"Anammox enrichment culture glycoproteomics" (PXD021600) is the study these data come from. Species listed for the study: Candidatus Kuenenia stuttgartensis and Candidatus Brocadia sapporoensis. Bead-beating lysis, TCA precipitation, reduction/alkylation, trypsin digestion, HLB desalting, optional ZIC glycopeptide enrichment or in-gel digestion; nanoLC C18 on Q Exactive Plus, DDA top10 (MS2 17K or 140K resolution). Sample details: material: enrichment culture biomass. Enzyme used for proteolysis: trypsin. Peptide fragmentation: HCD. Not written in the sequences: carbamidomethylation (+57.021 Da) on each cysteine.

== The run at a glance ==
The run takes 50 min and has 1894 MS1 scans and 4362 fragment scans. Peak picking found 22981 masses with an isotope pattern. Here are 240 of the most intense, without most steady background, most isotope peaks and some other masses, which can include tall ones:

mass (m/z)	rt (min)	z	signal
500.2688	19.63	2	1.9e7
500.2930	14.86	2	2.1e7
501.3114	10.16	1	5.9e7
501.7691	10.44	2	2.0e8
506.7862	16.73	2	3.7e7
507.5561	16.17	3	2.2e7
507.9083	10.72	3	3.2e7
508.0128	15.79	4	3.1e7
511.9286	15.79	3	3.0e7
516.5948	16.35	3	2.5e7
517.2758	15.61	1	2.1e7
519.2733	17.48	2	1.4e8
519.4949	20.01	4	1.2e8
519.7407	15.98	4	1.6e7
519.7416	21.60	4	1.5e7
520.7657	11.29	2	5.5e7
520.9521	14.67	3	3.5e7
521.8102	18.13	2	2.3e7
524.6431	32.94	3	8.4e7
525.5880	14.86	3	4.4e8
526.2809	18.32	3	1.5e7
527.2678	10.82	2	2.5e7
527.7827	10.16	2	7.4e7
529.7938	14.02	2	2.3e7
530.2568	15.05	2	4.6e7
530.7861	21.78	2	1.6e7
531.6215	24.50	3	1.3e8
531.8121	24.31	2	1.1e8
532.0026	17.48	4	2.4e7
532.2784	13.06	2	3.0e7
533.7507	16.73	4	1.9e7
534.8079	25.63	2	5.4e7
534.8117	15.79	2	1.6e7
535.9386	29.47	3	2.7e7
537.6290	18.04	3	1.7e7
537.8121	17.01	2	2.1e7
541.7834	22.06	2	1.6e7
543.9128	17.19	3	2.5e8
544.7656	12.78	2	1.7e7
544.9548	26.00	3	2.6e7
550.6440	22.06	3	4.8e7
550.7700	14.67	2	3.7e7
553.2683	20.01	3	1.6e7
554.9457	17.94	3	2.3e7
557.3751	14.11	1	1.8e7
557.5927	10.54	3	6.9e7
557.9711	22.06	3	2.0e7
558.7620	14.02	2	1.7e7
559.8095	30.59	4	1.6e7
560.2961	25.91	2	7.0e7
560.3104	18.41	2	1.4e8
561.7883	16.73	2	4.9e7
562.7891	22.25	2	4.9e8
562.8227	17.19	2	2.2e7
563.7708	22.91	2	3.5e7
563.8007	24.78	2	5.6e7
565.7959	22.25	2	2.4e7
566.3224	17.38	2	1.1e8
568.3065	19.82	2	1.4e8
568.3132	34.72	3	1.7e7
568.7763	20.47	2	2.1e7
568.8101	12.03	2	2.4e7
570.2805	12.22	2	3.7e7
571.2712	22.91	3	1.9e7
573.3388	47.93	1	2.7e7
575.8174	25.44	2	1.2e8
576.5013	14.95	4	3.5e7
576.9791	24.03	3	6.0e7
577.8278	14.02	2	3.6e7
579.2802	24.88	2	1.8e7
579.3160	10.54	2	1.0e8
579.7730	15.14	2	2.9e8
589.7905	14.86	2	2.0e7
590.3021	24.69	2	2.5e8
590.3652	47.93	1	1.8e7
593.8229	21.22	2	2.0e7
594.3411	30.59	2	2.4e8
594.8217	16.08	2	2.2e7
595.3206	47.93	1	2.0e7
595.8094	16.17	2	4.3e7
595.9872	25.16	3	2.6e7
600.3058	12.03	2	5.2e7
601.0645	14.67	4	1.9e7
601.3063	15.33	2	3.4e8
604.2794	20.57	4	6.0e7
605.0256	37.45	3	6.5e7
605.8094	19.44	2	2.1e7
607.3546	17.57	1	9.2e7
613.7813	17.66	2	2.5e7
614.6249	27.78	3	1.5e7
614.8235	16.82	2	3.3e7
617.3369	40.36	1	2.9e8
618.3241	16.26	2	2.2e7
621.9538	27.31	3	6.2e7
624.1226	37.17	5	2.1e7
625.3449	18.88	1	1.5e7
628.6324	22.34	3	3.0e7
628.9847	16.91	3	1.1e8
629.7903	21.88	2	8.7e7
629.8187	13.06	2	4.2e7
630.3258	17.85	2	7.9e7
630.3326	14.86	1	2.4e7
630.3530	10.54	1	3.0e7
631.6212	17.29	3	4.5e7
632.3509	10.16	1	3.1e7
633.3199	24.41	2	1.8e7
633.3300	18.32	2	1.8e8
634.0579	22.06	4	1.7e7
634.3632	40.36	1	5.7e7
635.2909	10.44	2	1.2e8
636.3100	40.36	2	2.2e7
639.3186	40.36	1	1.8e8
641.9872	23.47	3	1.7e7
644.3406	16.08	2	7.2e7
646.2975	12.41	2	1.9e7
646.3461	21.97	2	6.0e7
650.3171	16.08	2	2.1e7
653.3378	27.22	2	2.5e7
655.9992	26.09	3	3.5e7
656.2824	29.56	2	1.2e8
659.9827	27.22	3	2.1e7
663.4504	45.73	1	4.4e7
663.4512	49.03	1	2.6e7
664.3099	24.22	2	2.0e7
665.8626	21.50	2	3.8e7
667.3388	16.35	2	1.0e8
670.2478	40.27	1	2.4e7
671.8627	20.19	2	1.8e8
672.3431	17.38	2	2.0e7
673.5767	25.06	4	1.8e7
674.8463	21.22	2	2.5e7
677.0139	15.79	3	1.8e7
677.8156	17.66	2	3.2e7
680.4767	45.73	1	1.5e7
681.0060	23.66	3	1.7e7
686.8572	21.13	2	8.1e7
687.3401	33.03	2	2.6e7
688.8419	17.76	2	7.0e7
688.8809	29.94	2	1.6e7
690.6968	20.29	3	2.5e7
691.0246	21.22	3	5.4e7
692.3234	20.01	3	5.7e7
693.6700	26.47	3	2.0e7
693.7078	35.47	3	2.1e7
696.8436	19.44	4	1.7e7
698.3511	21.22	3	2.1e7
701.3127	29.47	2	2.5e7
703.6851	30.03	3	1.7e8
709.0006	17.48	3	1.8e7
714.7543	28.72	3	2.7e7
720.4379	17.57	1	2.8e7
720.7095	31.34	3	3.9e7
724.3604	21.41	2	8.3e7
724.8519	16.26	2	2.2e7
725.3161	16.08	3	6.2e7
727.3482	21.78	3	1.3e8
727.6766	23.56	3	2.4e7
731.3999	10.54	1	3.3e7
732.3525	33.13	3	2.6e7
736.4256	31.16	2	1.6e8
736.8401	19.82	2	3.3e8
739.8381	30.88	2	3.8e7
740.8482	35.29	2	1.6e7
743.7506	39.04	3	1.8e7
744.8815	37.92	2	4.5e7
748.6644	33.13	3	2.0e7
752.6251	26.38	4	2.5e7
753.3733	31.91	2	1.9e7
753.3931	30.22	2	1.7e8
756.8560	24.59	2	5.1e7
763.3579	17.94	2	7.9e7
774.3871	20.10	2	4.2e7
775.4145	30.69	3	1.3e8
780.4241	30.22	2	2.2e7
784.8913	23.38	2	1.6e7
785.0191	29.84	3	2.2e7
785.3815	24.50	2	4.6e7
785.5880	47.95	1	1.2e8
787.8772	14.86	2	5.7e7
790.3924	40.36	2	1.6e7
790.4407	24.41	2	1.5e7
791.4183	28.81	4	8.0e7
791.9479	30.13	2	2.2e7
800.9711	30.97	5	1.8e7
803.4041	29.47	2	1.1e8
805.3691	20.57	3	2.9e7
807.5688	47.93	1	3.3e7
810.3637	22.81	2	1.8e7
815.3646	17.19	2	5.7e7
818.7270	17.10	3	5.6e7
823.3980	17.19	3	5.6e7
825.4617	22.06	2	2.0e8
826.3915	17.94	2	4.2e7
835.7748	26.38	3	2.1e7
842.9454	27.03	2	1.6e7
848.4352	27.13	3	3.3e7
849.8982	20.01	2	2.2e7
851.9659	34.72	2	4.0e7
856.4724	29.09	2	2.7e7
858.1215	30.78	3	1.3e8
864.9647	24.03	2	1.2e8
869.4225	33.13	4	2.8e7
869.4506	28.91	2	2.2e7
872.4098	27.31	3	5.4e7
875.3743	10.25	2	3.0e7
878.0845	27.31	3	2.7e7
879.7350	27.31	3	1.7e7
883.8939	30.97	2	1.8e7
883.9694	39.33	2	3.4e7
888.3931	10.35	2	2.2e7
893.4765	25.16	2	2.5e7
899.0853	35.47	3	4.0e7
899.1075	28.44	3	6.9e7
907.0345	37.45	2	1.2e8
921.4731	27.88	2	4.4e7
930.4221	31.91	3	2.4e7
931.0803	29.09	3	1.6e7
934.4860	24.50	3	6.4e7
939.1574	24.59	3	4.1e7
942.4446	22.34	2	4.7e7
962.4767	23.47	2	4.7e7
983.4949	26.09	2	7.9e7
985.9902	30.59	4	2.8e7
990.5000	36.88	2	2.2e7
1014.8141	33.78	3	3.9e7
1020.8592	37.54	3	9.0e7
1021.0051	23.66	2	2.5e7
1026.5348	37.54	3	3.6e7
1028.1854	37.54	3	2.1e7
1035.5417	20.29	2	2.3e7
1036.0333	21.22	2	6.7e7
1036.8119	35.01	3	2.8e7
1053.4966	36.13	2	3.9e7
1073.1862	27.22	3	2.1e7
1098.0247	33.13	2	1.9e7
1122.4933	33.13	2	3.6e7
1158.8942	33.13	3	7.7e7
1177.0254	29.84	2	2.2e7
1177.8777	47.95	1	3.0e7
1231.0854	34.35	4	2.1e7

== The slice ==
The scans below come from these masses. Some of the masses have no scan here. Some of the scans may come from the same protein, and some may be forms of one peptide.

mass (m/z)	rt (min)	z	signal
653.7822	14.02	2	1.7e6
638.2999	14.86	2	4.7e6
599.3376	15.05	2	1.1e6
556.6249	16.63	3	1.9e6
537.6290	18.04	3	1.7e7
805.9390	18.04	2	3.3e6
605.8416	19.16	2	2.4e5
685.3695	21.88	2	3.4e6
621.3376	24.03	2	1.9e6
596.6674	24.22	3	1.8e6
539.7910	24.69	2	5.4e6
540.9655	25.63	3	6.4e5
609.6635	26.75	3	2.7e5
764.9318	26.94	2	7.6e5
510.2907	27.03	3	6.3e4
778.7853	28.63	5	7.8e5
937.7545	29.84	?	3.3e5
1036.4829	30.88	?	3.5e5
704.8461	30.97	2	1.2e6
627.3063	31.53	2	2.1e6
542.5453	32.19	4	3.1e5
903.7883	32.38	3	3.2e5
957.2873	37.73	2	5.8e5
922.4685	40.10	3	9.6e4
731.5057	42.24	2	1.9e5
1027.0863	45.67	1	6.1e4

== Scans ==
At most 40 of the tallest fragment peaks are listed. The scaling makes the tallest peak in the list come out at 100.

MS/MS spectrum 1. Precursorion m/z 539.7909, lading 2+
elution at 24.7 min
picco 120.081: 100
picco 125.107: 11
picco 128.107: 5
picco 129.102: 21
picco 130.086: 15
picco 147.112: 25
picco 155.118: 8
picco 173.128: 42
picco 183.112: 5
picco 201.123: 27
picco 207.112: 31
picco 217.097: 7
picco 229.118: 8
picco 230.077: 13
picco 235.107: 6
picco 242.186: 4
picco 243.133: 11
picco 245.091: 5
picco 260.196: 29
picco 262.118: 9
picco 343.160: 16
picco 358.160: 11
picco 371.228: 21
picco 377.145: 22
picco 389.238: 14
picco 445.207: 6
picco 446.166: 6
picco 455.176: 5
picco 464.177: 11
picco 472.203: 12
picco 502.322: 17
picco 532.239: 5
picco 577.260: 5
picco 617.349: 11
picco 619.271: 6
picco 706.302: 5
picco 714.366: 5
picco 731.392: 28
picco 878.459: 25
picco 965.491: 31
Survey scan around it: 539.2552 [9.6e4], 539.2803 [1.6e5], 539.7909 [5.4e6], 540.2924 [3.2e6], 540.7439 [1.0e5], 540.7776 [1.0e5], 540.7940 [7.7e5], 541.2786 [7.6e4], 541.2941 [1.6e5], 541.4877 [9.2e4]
Peak identities: y1 +K = 147.112 | y2 +L = 260.196 | y3 +E = 389.238 | y4 +L = 502.322 | y5 +D = 617.349 | y6 +N = 731.392 | y7 +F = 878.459 | y8 +S = 965.491 | b2 +LS = 201.123 | b5 +FND = 577.260 | y1-H2O = 129.102 | y1-NH3 = 130.086 | y2-H2O = 242.186 | y3-H2O = 371.228 | y6-NH3 = 714.366 | b2-H2O = 183.112 | b4-NH3 = 445.207 | a2 = 173.128 | internal SF-CO = 207.112 | internal SF-H2O = 217.097 | internal DL = 229.118 | internal ND = 230.077 | internal SF = 235.107 | internal LE = 243.133 | internal FN = 262.118 | internal NDL = 343.160 | internal DLE = 358.160 | internal FND = 377.145 | internal SFND = 464.177 | internal NDLE = 472.203 | imm F = 120.081
First choice: LSFNDLELK
Probability: 99%

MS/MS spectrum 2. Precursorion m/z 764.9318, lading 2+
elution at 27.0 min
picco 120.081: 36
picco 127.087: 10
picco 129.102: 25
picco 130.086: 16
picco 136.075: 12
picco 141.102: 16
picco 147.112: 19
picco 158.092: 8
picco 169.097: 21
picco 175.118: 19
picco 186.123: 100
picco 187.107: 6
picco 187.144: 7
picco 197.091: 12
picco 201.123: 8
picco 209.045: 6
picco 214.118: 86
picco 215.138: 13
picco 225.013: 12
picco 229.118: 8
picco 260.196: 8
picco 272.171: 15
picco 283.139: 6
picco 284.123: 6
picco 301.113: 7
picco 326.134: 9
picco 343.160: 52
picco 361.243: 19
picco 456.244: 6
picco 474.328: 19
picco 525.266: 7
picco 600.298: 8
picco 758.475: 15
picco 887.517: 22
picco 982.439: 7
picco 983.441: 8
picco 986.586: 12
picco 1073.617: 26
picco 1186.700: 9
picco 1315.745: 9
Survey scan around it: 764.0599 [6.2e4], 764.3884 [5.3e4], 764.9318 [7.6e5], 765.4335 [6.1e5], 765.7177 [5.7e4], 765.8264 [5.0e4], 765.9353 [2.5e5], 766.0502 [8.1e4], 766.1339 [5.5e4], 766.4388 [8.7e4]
Peak identities: y1 +K = 147.112 | y2 +I = 260.196 | y3 +T = 361.243 | y4 +L = 474.328 | y7 +GNI = 758.475 | y8 +E = 887.517 | y9 +V = 986.586 | y10 +S = 1073.617 | y11 +L = 1186.700 | y12 +E = 1315.745 | b2 +NV = 214.118 | b3 +E = 343.160 | b4 +L = 456.244 | y1-H2O = 129.102 | y1-NH3 = 130.086 | b2-NH3 = 197.091 | b3-NH3 = 326.134 | b5-H2O = 525.266 | a2 = 186.123 | internal SV-H2O = 169.097 | internal SV = 187.107 | internal LT-CO = 187.144 | internal LS = 201.123 | internal LT = 215.138 | internal VE = 229.118 | internal EGN = 301.113
First choice: NVELSVEGNILTIK
Probability: 99%

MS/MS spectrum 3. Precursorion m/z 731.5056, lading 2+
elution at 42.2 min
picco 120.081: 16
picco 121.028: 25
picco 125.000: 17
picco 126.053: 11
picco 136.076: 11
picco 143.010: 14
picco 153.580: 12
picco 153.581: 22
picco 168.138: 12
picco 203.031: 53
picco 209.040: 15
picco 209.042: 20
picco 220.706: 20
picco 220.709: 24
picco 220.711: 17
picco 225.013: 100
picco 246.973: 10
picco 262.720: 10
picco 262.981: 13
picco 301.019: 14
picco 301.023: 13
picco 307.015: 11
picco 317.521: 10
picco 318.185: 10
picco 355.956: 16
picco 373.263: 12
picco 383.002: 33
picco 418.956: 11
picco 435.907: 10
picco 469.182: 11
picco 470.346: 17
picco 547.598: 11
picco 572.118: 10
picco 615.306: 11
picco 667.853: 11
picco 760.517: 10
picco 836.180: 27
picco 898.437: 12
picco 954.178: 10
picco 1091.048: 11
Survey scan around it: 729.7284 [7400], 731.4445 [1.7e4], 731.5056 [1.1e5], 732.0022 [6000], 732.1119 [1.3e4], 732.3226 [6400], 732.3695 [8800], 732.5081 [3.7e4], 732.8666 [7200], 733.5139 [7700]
Peak identities: none
First choice: no confident match

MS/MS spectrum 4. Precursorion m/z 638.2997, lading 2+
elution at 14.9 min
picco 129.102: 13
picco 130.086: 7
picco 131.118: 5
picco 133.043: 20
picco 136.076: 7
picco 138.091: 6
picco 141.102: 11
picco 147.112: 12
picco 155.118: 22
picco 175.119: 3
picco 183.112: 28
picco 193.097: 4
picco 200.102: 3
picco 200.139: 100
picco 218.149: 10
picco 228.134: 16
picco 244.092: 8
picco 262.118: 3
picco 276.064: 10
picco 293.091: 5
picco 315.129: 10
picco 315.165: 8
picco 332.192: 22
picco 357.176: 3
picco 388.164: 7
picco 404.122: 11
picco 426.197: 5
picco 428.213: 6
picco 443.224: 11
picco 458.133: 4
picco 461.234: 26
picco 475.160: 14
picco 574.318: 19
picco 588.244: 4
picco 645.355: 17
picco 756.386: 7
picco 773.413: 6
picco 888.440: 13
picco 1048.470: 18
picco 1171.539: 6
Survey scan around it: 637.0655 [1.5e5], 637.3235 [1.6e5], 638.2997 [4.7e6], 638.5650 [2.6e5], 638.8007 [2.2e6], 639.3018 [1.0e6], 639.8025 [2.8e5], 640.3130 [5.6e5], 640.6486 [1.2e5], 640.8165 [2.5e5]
Peak identities: y1 +K = 147.112 | y2 +A = 218.149 | y3 +N = 332.192 | y4 +E = 461.234 | y5 +I = 574.318 | y6 +A = 645.355 | y7 +Q = 773.413 | y8 +D = 888.440 | y9 +C = 1048.470 | b2 +NL = 228.134 | b3 +C = 388.164 | y1-H2O = 129.102 | y1-NH3 = 130.086 | y3-NH3 = 315.165 | y4-H2O = 443.224 | y7-NH3 = 756.386 | a2 = 200.139 | internal QA = 200.102 | internal DQ = 244.092 | internal CD = 276.064 | internal DQA = 315.129 | internal IEN = 357.176 | internal CDQ = 404.122 | internal DQAI = 428.213 | internal CDQA = 475.160 | imm C(cam) = 133.043
First choice: NLCDQAIENAK
Probability: 99%

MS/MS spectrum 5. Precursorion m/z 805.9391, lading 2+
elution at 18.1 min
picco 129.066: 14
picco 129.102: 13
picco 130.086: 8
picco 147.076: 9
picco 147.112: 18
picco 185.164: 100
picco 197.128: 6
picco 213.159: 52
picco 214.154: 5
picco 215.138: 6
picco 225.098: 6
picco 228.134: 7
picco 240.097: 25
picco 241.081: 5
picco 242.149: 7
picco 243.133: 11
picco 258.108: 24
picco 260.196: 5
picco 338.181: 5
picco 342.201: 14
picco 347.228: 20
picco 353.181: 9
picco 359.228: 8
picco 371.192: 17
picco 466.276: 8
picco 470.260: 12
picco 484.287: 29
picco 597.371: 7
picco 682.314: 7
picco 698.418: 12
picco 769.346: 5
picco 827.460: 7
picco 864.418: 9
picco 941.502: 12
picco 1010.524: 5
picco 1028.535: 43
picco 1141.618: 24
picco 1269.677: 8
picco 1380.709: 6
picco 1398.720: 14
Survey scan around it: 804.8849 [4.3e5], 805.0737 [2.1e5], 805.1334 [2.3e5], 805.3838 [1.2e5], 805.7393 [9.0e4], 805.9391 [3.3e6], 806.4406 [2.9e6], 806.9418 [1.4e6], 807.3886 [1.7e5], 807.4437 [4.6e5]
Peak identities: y1 +K = 147.112 | y2 +L = 260.196 | y3 +S = 347.228 | y4 +H = 484.287 | y5 +L = 597.371 | y6 +T = 698.418 | y7 +E = 827.460 | y8 +N = 941.502 | y9 +S = 1028.535 | y10 +L = 1141.618 | y11 +Q = 1269.677 | y12 +E = 1398.720 | b2 +VI = 213.159 | b3 +E = 342.201 | b4 +Q = 470.260 | y1-H2O = 129.102 | y1-NH3 = 130.086 | y4-H2O = 466.276 | y9-H2O = 1010.524 | y12-H2O = 1380.709 | a2 = 185.164 | internal TL-H2O = 197.128 | internal QL-CO = 214.154 | internal TL = 215.138 | internal HS = 225.098 | internal EQ-H2O = 240.097 | internal QL = 242.149 | internal IE = 243.133 | internal EQ = 258.108 | internal LHS = 338.181 | internal IEQ-H2O = 353.181 | internal IEQ = 371.192
First choice: VIEQLSNETLHSLK
Probability: 99%

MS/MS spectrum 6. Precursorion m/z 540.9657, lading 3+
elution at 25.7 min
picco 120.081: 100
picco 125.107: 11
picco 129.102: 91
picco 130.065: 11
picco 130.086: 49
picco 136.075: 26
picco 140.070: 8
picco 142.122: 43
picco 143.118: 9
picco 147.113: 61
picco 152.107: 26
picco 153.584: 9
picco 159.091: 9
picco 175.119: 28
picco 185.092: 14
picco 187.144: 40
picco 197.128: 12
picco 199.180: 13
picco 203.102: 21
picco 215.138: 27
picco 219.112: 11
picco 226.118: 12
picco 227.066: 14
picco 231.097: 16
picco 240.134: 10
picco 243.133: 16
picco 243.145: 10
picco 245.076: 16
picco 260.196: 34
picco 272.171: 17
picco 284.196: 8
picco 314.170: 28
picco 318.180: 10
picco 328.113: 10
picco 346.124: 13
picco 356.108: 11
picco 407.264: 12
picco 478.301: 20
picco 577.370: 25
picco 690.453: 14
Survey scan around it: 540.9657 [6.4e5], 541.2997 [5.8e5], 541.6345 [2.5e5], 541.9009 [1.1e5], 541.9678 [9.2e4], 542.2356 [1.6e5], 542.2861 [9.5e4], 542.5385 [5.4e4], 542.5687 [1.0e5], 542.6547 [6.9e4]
Peak identities: y1 +K = 147.113 | y2 +L = 260.196 | y3 +F = 407.264 | y4 +A = 478.301 | y5 +V = 577.370 | y6 +I = 690.453 | b2 +LT = 215.138 | y1-H2O = 129.102 | y1-NH3 = 130.086 | b2-H2O = 197.128 | a2 = 187.144 | internal TE-CO = 203.102 | internal AF = 219.112 | internal ED-H2O = 227.066 | internal TE = 231.097 | internal NK = 243.145 | internal ED = 245.076 | internal IVA = 284.196 | internal VAF = 318.180 | internal TED-H2O = 328.113 | internal TED = 346.124 | imm F = 120.081
First choice: LTEDETNKIVAFLK
Probability: 99%

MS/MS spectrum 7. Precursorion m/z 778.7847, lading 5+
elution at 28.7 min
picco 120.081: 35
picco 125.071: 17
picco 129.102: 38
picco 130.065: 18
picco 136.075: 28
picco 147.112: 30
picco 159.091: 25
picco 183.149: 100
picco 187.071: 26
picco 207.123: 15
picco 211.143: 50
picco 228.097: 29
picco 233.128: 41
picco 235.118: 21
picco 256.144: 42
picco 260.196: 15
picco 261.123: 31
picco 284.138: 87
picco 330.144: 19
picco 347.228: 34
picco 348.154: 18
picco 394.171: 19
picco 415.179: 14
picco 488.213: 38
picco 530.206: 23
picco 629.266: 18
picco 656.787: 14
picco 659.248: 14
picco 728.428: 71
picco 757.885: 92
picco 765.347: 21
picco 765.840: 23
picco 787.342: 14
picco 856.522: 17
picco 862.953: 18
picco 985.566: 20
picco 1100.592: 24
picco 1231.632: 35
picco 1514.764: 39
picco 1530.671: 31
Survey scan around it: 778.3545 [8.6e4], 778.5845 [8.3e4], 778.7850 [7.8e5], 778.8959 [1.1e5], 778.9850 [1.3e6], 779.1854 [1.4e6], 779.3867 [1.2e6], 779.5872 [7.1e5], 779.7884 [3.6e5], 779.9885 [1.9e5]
Peak identities: y1 +K = 147.112 | y2 +I = 260.196 | y3 +S = 347.228 | y7 = 728.428 | y8 +K = 856.522 | y9 +E = 985.566 | y10 +D = 1100.592 | y11 +M = 1231.632 | y13 +PW = 1514.764 | y13(2+) = 757.885 | y15(2+) +PI = 862.953 | y1-H2O = 129.102 | b4-H2O = 394.171 | b6-NH3 = 629.266 | b12-NH3(2+) = 656.787 | b14-NH3 = 1530.671 | b14-H2O(2+) = 765.347 | b14-NH3(2+) = 765.840 | internal IP-CO = 183.149 | internal GE = 187.071 | internal PH-CO = 207.123 | internal IP = 211.143 | internal PY-CO = 233.128 | internal PH = 235.118 | internal PW-CO = 256.144 | internal PY = 261.123 | internal PW = 284.138 | internal PYS-H2O = 330.144 | internal PYS = 348.154 | internal PWM = 415.179 | internal PWMD = 530.206 | internal PWMDE = 659.248 | internal PWMDEK = 787.342 | imm F = 120.081 | imm Y = 136.075 | imm W = 159.091
First choice: QPGEPHPSFHQSFAPYSGTIPIPWMDEKPNAVSIK
Probability: 90%

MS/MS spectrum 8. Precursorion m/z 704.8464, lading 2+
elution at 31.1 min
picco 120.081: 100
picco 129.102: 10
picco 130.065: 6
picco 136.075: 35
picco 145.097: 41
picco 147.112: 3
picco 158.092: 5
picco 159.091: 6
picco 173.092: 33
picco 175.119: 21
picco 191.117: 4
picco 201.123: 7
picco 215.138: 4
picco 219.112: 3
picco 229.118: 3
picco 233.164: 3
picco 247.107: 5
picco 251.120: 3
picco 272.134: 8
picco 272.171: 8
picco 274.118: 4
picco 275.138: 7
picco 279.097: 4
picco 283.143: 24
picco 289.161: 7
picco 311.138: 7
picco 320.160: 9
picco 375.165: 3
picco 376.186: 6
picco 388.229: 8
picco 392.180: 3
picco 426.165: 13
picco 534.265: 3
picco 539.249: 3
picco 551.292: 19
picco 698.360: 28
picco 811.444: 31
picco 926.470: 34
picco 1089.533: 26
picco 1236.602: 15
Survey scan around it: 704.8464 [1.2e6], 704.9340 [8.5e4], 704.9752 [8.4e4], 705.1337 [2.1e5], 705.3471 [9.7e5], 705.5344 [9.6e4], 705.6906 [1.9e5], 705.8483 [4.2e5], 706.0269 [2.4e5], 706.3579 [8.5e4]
Peak identities: y1 +R = 175.119 | y2 +N = 289.161 | y3 +V = 388.229 | y4 +Y = 551.292 | y5 +F = 698.360 | y6 +L = 811.444 | y7 +D = 926.470 | y8 +Y = 1089.533 | y9 +F = 1236.602 | b2 +TA = 173.092 | b3 +F = 320.160 | y1-NH3 = 158.092 | y2-NH3 = 272.134 | y4-NH3 = 534.265 | a2 = 145.097 | internal AF-CO = 191.117 | internal DL-CO = 201.123 | internal AF = 219.112 | internal DL = 229.118 | internal YD = 279.097 | internal FY-CO = 283.143 | internal FY = 311.138 | internal DLF = 376.186 | internal YDL = 392.180 | internal FYD = 426.165 | internal FYDL = 539.249 | imm F = 120.081 | imm Y = 136.075
First choice: TAFYDLFYVNR
Probability: 99%

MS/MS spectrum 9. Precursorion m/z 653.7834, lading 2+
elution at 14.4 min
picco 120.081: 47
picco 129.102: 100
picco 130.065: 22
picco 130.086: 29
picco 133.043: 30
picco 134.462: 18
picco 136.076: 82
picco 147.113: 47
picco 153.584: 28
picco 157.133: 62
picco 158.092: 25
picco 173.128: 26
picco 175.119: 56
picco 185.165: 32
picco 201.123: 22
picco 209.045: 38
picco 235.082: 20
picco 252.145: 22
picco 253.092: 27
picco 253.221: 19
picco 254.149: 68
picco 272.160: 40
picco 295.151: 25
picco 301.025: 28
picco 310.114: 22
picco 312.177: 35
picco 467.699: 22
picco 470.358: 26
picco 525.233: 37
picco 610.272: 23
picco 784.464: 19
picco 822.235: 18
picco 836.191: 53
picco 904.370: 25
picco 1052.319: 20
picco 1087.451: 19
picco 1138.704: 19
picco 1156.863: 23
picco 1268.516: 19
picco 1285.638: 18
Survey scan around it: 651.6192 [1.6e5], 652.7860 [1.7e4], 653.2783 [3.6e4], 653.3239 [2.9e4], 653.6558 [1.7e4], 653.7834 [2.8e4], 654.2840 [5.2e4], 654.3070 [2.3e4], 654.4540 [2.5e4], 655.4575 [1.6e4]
Peak identities: y1 +K = 147.113 | b2 +IS = 201.123 | b3 +A = 272.160 | y1-H2O = 129.102 | y1-NH3 = 130.086 | b3-H2O = 254.149 | a2 = 173.128 | imm C(cam) = 133.043 | imm Y = 136.076
First choice: ISACYEESGYK
Probability: 40%
Lower-ranked matches: something unlisted (prob. 60%)

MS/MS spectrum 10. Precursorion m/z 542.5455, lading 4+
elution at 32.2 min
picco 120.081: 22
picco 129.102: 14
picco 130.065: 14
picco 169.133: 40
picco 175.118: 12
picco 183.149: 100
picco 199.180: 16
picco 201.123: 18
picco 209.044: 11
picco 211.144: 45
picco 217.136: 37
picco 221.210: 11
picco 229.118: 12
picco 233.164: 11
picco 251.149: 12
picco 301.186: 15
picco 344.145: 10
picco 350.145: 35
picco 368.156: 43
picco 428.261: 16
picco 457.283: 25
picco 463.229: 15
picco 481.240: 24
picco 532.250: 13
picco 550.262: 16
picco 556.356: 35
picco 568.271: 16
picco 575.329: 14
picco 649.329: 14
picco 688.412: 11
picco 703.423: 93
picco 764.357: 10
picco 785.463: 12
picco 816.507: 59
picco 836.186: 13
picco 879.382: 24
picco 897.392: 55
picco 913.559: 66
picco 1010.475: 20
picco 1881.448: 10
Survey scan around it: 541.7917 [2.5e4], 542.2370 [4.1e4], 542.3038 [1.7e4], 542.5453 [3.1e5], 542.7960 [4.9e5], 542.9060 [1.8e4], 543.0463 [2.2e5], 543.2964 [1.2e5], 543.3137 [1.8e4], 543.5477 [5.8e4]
Peak identities: y3 +PGK = 301.186 | y4 +R = 457.283 | y5 +V = 556.356 | y6 +F = 703.423 | y7 +L = 816.507 | y8 +P = 913.559 | b3 +ETH = 368.156 | b4 +L = 481.240 | b5 +S = 568.271 | b8 +VDD = 897.392 | b9 +L = 1010.475 | y1-H2O = 129.102 | b3-H2O = 350.145 | b4-H2O = 463.229 | b5-H2O = 550.262 | b6-H2O = 649.329 | b7-H2O = 764.357 | b8-H2O = 879.382 | internal PL-CO = 183.149 | internal LS = 201.123 | internal PL = 211.144 | internal DL = 229.118 | internal HL = 251.149 | internal DDL = 344.145 | imm F = 120.081
First choice: ETHLSVDDLIMPLFVRPGK
Probability: 99%

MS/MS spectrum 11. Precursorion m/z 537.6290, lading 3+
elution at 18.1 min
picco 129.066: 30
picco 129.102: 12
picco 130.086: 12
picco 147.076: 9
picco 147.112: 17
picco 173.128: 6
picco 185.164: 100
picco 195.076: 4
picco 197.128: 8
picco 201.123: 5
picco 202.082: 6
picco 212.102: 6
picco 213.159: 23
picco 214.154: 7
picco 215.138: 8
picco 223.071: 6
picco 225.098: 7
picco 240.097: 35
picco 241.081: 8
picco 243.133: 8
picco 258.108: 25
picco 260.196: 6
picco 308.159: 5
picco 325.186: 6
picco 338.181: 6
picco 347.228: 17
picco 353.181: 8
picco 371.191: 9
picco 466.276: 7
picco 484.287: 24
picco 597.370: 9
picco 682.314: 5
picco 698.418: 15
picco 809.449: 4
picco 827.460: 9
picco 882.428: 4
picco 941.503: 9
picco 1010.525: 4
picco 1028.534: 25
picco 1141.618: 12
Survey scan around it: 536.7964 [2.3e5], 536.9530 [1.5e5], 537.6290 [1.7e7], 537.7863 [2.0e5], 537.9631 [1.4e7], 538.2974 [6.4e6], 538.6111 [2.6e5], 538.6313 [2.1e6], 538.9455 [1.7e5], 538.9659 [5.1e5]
Same neutral mass as scan 5, in a different charge state and at about the same time. Recurring here: that scan's y3, y4, y5, y6, y7, y8, y9 and y10.
Peak identities: y1 +K = 147.112 | y2 +L = 260.196 | y3 +S = 347.228 | y4 +H = 484.287 | y5 +L = 597.370 | y6 +T = 698.418 | y7 +E = 827.460 | y8 +N = 941.503 | y9 +S = 1028.534 | y10 +L = 1141.618 | b2 +VI = 213.159 | y1-H2O = 129.102 | y1-NH3 = 130.086 | y4-H2O = 466.276 | y7-H2O = 809.449 | y9-H2O = 1010.525 | a2 = 185.164 | internal LS-CO = 173.128 | internal TL-H2O = 197.128 | internal LS = 201.123 | internal SN = 202.082 | internal TL = 215.138 | internal HS = 225.098 | internal EQ-H2O = 240.097 | internal IE = 243.133 | internal EQ = 258.108 | internal LHS = 338.181 | internal IEQ-H2O = 353.181 | internal IEQ = 371.191
First choice: VIEQLSNETLHSLK
Probability: 99%

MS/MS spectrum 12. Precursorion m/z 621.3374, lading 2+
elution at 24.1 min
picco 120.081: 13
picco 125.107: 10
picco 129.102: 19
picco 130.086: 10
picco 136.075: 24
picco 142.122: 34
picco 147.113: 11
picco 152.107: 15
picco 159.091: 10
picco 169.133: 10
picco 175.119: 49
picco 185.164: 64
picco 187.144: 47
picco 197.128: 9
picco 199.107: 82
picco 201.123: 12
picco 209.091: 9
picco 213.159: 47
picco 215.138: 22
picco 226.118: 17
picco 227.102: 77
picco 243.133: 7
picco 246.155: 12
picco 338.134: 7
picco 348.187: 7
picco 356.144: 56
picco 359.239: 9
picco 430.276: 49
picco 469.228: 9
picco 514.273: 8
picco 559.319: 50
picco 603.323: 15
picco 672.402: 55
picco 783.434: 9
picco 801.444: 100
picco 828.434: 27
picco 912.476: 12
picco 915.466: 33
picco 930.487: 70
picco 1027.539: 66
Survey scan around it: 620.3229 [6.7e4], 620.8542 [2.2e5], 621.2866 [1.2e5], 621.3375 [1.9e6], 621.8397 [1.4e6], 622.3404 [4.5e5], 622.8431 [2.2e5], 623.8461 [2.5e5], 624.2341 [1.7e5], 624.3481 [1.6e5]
Peak identities: y1 +R = 175.119 | y2 +A = 246.155 | y3 +L = 359.239 | y4 +A = 430.276 | y5 +E = 559.319 | y6 +I = 672.402 | y7 +E = 801.444 | y8 +E = 930.487 | y9 +P = 1027.539 | y9(2+) = 514.273 | b2 +LT = 215.138 | y7-H2O = 783.434 | y8-H2O = 912.476 | b2-H2O = 197.128 | a2 = 187.144 | internal TP = 199.107 | internal PE-H2O = 209.091 | internal PE = 227.102 | internal EI = 243.133 | internal PEE-H2O = 338.134 | internal PEE = 356.144 | internal PEEI = 469.228
First choice: LTPEEIEALAR
Probability: 99%

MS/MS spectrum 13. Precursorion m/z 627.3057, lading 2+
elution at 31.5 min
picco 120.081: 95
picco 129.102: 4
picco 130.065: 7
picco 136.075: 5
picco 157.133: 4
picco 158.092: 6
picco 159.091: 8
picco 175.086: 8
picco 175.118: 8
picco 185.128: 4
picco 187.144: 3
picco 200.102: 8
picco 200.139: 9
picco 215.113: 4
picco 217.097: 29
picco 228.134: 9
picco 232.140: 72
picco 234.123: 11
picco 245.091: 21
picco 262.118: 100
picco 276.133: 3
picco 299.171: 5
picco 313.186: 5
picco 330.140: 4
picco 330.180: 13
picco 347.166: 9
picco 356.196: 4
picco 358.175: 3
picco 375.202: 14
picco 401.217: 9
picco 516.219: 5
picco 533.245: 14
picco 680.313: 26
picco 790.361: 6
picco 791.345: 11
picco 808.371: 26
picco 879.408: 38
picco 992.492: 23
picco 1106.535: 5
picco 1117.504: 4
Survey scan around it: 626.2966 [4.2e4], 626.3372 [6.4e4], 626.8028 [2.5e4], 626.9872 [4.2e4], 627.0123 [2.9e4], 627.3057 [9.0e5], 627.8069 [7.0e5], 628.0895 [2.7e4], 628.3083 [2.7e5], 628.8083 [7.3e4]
Peak identities: y1 +R = 175.118 | y2 +G = 232.140 | y3 +D = 347.166 | y4 +W = 533.245 | y5 +F = 680.313 | y6 +Q = 808.371 | y7 +A = 879.408 | y8 +L = 992.492 | y9 +N = 1106.535 | b2 +FN = 262.118 | b3 +L = 375.202 | y1-NH3 = 158.092 | y2-NH3 = 215.113 | y3-NH3 = 330.140 | y4-NH3 = 516.219 | y6-H2O = 790.361 | y6-NH3 = 791.345 | b2-NH3 = 245.091 | b3-NH3 = 358.175 | a2 = 234.123 | internal LA-CO = 157.133 | internal LA = 185.128 | internal AQ = 200.102 | internal NL-CO = 200.139 | internal NL = 228.134 | internal QF = 276.133 | internal NLA = 299.171 | internal LAQ = 313.186 | imm F = 120.081 | imm W = 159.091
First choice: FNLAQFWDGR
Probability: 99%

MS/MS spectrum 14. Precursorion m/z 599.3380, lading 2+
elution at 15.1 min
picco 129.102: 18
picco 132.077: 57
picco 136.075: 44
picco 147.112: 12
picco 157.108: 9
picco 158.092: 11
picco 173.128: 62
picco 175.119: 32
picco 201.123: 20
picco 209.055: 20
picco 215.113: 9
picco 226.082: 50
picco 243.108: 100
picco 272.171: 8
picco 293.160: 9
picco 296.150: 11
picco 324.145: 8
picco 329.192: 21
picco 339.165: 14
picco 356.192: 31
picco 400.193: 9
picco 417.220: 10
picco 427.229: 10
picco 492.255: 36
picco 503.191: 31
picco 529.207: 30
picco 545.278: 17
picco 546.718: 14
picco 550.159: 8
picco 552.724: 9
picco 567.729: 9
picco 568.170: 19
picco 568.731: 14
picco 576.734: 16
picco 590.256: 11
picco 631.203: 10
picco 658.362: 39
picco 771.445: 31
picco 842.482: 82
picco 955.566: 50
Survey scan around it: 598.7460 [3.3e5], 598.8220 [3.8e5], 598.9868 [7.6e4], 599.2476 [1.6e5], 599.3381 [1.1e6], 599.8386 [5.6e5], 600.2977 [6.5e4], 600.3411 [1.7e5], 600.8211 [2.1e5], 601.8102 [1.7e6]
Peak identities: y1 +R = 175.119 | y3 +NQ = 417.220 | y4 +Q = 545.278 | y5 +L = 658.362 | y6 +I = 771.445 | y7 +A = 842.482 | y8 +I = 955.566 | b2 +NQ = 243.108 | b3 +I = 356.192 | b4 +A = 427.229 | y1-H2O = 157.108 | y1-NH3 = 158.092 | y3-NH3 = 400.193 | b2-NH3 = 226.082 | b3-NH3 = 339.165 | a2 = 215.113
First choice: NQIAILQNQR
Probability: 99%

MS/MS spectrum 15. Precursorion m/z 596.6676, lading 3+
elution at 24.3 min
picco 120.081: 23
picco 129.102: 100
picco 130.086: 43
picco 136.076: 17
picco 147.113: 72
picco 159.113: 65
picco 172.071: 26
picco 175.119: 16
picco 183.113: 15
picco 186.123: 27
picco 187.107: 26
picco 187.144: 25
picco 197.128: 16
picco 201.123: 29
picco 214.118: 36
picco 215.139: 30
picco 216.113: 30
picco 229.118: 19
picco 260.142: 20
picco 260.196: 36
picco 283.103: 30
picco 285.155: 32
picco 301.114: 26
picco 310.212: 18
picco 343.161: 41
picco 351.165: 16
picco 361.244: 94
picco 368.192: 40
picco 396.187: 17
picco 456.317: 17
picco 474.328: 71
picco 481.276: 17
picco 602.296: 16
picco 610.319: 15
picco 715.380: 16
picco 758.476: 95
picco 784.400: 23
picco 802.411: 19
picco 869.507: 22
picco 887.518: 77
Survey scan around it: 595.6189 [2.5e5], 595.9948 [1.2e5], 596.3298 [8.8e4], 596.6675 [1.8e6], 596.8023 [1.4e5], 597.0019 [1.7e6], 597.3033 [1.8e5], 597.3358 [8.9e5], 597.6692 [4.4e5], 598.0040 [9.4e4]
Compared with scan 2, the neutral mass is about 259.13 Da heavier. The peaks in common include that scan's y1, y2, y3, y4, y7 and y8. Moved by the same mass: that scan's b3 to 602.296 (b5 here), b4 to 715.380 (b6 here).
Peak identities: y1 +K = 147.113 | y2 +I = 260.196 | y3 +T = 361.244 | y4 +L = 474.328 | y7 +GNI = 758.476 | y8 +E = 887.518 | b2 +MK = 260.142 | b5 +NVE = 602.296 | b6 +L = 715.380 | b7 +S = 802.411 | y1-H2O = 129.102 | y1-NH3 = 130.086 | y4-H2O = 456.317 | y8-H2O = 869.507 | b7-H2O = 784.400 | internal SV-CO = 159.113 | internal GN = 172.071 | internal LS-H2O = 183.113 | internal NV-CO = 186.123 | internal SV = 187.107 | internal LT-CO = 187.144 | internal LT-H2O = 197.128 | internal LS = 201.123 | internal NV = 214.118 | internal LT = 215.139 | internal VE = 229.118 | internal EGN-H2O = 283.103 | internal GNI = 285.155 | internal EGN = 301.114 | internal NVE = 343.161
First choice: MKNVELSVEGNILTIK
Probability: 99%

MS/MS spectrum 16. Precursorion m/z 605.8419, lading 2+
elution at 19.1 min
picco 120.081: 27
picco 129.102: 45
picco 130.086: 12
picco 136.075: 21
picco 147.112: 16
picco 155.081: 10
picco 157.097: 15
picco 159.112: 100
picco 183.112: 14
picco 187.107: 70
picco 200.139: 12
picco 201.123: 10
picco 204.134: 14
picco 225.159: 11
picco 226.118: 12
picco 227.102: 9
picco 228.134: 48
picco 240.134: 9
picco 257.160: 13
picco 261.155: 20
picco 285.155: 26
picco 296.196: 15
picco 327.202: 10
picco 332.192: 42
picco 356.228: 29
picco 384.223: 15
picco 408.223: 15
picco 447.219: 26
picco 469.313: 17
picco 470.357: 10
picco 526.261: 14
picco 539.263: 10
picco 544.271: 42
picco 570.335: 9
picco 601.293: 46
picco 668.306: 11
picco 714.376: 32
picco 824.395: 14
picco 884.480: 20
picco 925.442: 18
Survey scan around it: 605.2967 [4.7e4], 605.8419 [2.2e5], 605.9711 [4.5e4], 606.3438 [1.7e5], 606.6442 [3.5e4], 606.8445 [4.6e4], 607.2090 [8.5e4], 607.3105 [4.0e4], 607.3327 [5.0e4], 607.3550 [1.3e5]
Peak identities: y1 +K = 147.112 | y2 +G = 204.134 | y4 +GA = 332.192 | y5 +N(deam) = 447.219 | y6 +P = 544.271 | y7 +G = 601.293 | y8 +I = 714.376 | y10 +GI = 884.480 | b3 +GGI = 228.134 | b4 +V = 327.202 | b5 +G = 384.223 | y1-H2O = 129.102 | y1-NH3 = 130.086 | y2-NH3 = 187.107 | y3-H2O = 257.160 | a3 = 200.139 | a5 = 356.228 | internal GP = 155.081 | internal VG = 157.097
First choice: GGIVGIIGPN(deam)GAGK
Probability: 99%

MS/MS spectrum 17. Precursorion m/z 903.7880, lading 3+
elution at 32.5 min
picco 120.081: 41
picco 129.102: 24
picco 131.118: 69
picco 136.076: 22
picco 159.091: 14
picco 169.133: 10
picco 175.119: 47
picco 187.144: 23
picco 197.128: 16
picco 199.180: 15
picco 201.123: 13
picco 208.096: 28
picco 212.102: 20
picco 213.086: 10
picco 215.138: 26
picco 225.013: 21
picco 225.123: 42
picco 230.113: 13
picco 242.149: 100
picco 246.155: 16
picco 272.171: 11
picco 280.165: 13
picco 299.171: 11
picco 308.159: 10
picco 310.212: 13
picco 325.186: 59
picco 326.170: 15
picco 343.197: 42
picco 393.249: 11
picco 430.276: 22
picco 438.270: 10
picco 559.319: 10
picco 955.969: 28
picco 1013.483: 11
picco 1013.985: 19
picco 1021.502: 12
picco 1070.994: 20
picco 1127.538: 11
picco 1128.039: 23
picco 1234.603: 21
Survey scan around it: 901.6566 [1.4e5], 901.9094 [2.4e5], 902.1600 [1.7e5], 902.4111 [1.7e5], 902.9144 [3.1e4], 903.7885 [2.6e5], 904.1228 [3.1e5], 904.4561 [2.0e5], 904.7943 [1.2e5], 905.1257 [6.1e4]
Peak identities: y1 +R = 175.119 | y2 +A = 246.155 | y4 +AI = 430.276 | y5 +E = 559.319 | y5(2+) = 280.165 | y9 = 1021.502 | y16(2+) = 955.969 | y17(2+) +D = 1013.483 | y18(2+) +D = 1070.994 | y19(2+) +L = 1127.538 | y21(2+) +TL = 1234.603 | b2 +LQ = 242.149 | b3 +T = 343.197 | b2-NH3 = 225.123 | b3-H2O = 325.186 | b3-NH3 = 326.170 | b4-H2O = 438.270 | internal TL-CO = 187.144 | internal TL-H2O = 197.128 | internal QT-H2O = 212.102 | internal TL = 215.138 | internal QT = 230.113 | imm Y = 136.076 | y17(2+) M+1 = 1013.985 | y19(2+) M+1 = 1128.039
First choice: LQTLLDDALEQYREGNYQEAIAR
Probability: 99%

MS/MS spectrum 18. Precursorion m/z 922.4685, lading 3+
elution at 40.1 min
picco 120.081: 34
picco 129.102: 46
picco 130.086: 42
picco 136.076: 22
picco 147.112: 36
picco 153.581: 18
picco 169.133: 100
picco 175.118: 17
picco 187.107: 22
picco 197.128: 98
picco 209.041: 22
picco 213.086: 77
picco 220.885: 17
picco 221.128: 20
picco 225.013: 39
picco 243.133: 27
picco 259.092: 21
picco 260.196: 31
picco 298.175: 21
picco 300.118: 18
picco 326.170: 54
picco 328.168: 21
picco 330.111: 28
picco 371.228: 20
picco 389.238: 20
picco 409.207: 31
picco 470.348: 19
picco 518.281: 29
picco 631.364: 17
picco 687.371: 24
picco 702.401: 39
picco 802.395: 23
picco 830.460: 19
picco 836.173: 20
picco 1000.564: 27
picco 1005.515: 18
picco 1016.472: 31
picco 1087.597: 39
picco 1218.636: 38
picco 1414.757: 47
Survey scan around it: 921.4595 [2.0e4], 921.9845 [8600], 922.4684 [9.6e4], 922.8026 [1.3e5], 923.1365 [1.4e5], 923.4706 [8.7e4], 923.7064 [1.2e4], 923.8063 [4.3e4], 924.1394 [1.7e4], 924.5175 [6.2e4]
Peak identities: y1 +K = 147.112 | y2 +I = 260.196 | y3 +E = 389.238 | y4 +E = 518.281 | y5 +L = 631.364 | y6 +A = 702.401 | y7 +Q = 830.460 | y9 +GI = 1000.564 | y10 +S = 1087.597 | y11 +M = 1218.636 | y13 +PV = 1414.757 | b2 +VS = 187.107 | y1-H2O = 129.102 | y1-NH3 = 130.086 | y3-H2O = 371.228 | internal SPD = 300.118 | internal PDI = 326.170 | internal MPV = 328.168 | internal PDITFL = 687.371 | imm F = 120.081
First choice: VSPDITFLDMTMPVMSGIQALEEIK
Probability: 90%

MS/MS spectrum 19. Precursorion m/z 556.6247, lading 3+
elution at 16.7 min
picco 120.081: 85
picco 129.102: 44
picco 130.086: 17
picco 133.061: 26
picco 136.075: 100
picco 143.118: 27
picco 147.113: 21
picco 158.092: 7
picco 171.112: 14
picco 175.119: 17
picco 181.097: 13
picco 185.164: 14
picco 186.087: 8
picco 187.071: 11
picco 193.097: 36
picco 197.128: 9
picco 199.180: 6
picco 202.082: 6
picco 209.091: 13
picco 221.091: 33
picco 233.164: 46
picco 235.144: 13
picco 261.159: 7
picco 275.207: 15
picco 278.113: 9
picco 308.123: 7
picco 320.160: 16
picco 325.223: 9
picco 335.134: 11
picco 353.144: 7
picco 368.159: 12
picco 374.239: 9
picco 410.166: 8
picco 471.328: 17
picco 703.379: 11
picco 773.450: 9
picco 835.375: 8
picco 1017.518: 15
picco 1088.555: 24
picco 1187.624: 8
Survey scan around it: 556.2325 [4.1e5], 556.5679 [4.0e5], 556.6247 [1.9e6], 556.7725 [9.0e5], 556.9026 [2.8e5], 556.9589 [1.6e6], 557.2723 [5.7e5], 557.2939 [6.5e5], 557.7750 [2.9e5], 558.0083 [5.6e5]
Peak identities: y1 +K = 147.113 | y2 +K = 275.207 | y4 +PV = 471.328 | y7 +TNS = 773.450 | y9 +DE = 1017.518 | y10 +A = 1088.555 | y11 +V = 1187.624 | b2 +IF = 261.159 | y1-H2O = 129.102 | y1-NH3 = 130.086 | a2 = 233.164 | internal VA-CO = 143.118 | internal VA = 171.112 | internal AD = 187.071 | internal GY-CO = 193.097 | internal PV = 197.128 | internal NS = 202.082 | internal GY = 221.091 | internal GYV = 320.160 | internal PVK = 325.223 | internal FGY = 368.159 | imm F = 120.081 | imm Y = 136.075
First choice: IFGYVADETNSPVKK
Probability: 99%

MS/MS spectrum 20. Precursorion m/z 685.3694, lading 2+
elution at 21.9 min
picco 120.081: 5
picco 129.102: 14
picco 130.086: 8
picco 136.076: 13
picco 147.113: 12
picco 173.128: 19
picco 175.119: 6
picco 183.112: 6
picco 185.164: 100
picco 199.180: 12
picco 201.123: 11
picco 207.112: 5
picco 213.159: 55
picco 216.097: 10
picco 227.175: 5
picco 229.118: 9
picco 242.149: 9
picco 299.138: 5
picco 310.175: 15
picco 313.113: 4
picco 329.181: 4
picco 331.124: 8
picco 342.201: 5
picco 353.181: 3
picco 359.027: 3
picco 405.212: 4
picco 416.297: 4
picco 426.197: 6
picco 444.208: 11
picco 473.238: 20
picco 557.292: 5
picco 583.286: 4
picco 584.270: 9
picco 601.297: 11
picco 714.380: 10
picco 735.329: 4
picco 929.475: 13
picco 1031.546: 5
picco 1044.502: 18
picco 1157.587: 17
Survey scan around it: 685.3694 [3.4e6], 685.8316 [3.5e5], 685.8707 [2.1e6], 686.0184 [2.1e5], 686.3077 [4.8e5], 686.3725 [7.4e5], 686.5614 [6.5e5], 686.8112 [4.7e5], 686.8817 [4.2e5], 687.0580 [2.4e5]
Peak identities: y1 +K = 147.113 | y2 +Y = 310.175 | y3 +Y = 473.238 | y4 +Q = 601.297 | y5 +L = 714.380 | y7 +SQ = 929.475 | y8 +D = 1044.502 | y9 +L = 1157.587 | b2 +VL = 213.159 | y1-H2O = 129.102 | y1-NH3 = 130.086 | y4-H2O = 583.286 | y4-NH3 = 584.270 | a2 = 185.164 | internal LL-CO = 199.180 | internal LD-CO = 201.123 | internal SQ = 216.097 | internal LL = 227.175 | internal LD = 229.118 | internal QL = 242.149 | internal DSQ-H2O = 313.113 | internal SQL = 329.181 | internal DSQ = 331.124 | internal LLD = 342.201 | internal LQY = 405.212 | internal LDSQ = 444.208 | imm Y = 136.076
First choice: VLLDSQLQYYK
Probability: 99%

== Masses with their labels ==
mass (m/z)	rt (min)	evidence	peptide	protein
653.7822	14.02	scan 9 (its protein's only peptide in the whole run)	ISACYEESGYK (only a guess)	Glycosyltransferase 2-like domain-containing protein (Q1Q1I2), if the peptide is right (rests on one peptide)
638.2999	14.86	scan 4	NLCDQAIENAK	Transcription factor CBF/NF-Y/archaeal histone domain-containing protein (Q1Q6V0)
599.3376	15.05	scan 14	NQIAILQNQR	Uncharacterized protein (A0A2C9CHE7)
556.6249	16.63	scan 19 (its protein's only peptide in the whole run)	IFGYVADETNSPVKK	Fibronectin type-III domain-containing protein (Q1Q596) (rests on one peptide)
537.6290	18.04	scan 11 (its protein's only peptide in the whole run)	VIEQLSNETLHSLK	DNA-directed RNA polymerase III 31 kDa polypeptide (Q1Q3U9) (rests on one peptide)
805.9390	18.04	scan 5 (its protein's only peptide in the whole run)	VIEQLSNETLHSLK	DNA-directed RNA polymerase III 31 kDa polypeptide (Q1Q3U9) (rests on one peptide)
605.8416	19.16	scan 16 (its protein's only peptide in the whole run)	GGIVGIIGPN(deam)GAGK	oleB (rests on one peptide)
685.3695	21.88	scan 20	VLLDSQLQYYK	Heavy metal RND efflux outer membrane protein, CzcC family (A0A2C9CAY7)
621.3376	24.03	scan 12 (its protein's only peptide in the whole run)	LTPEEIEALAR	petJ (rests on one peptide)
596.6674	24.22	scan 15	MKNVELSVEGNILTIK	Uncharacterized protein (Q1Q1A6)
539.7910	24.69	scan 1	LSFNDLELK	Uncharacterized protein (Q1Q230)
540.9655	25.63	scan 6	LTEDETNKIVAFLK	yhjA
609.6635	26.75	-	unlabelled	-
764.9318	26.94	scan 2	NVELSVEGNILTIK	Uncharacterized protein (Q1Q1A6)
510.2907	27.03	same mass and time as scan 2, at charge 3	NVELSVEGNILTIK	Uncharacterized protein (Q1Q1A6)
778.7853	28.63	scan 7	QPGEPHPSFHQSFAPYSGTIPIPWMDEKPNAVSIK	Uncharacterized protein (Q1Q230)
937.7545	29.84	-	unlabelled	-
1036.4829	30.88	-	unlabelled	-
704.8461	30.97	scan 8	TAFYDLFYVNR	Heavy metal RND efflux outer membrane protein, CzcC family (A0A2C9CAY7)
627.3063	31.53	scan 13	FNLAQFWDGR	yhjA
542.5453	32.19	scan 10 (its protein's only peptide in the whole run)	ETHLSVDDLIMPLFVRPGK	hemB (rests on one peptide)
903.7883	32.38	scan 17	LQTLLDDALEQYREGNYQEAIAR	Uncharacterized protein (A0A2C9CHE7)
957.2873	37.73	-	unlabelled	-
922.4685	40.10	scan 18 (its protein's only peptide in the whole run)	VSPDITFLDMTMPVMSGIQALEEIK	cheY (rests on one peptide)
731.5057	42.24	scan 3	unlabelled	-
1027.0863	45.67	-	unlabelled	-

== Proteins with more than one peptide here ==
- Scans 1 and 7: 2 peptides of Uncharacterized protein (KsCSTR_17100, Q1Q230, Kuenenia stuttgartiensis). These scans cover residues 48-82 and 103-111 of its 186 residues.
- Scans 2 and 15: 2 peptides of Uncharacterized protein (KsCSTR_14300, Q1Q1A6, Kuenenia stuttgartiensis). These scans cover residues 1-16 of its 60 residues.
- Scans 6 and 13: 2 peptides of Cytochrome c551 peroxidase (yhjA, Q1PZY5, Kuenenia stuttgartiensis). These scans cover residues 120-129 and 310-323 of its 350 residues.
- Scans 8 and 20: 2 peptides of Heavy metal RND efflux outer membrane protein, CzcC family (czcC_2, A0A2C9CAY7, Kuenenia stuttgartiensis). These scans cover residues 167-177 and 417-427 of its 449 residues.
- Scans 14 and 17: 2 peptides of Uncharacterized protein (KSMBR1_2687, A0A2C9CHE7, Kuenenia stuttgartiensis). These scans cover residues 128-137 and 209-231 of its 262 residues.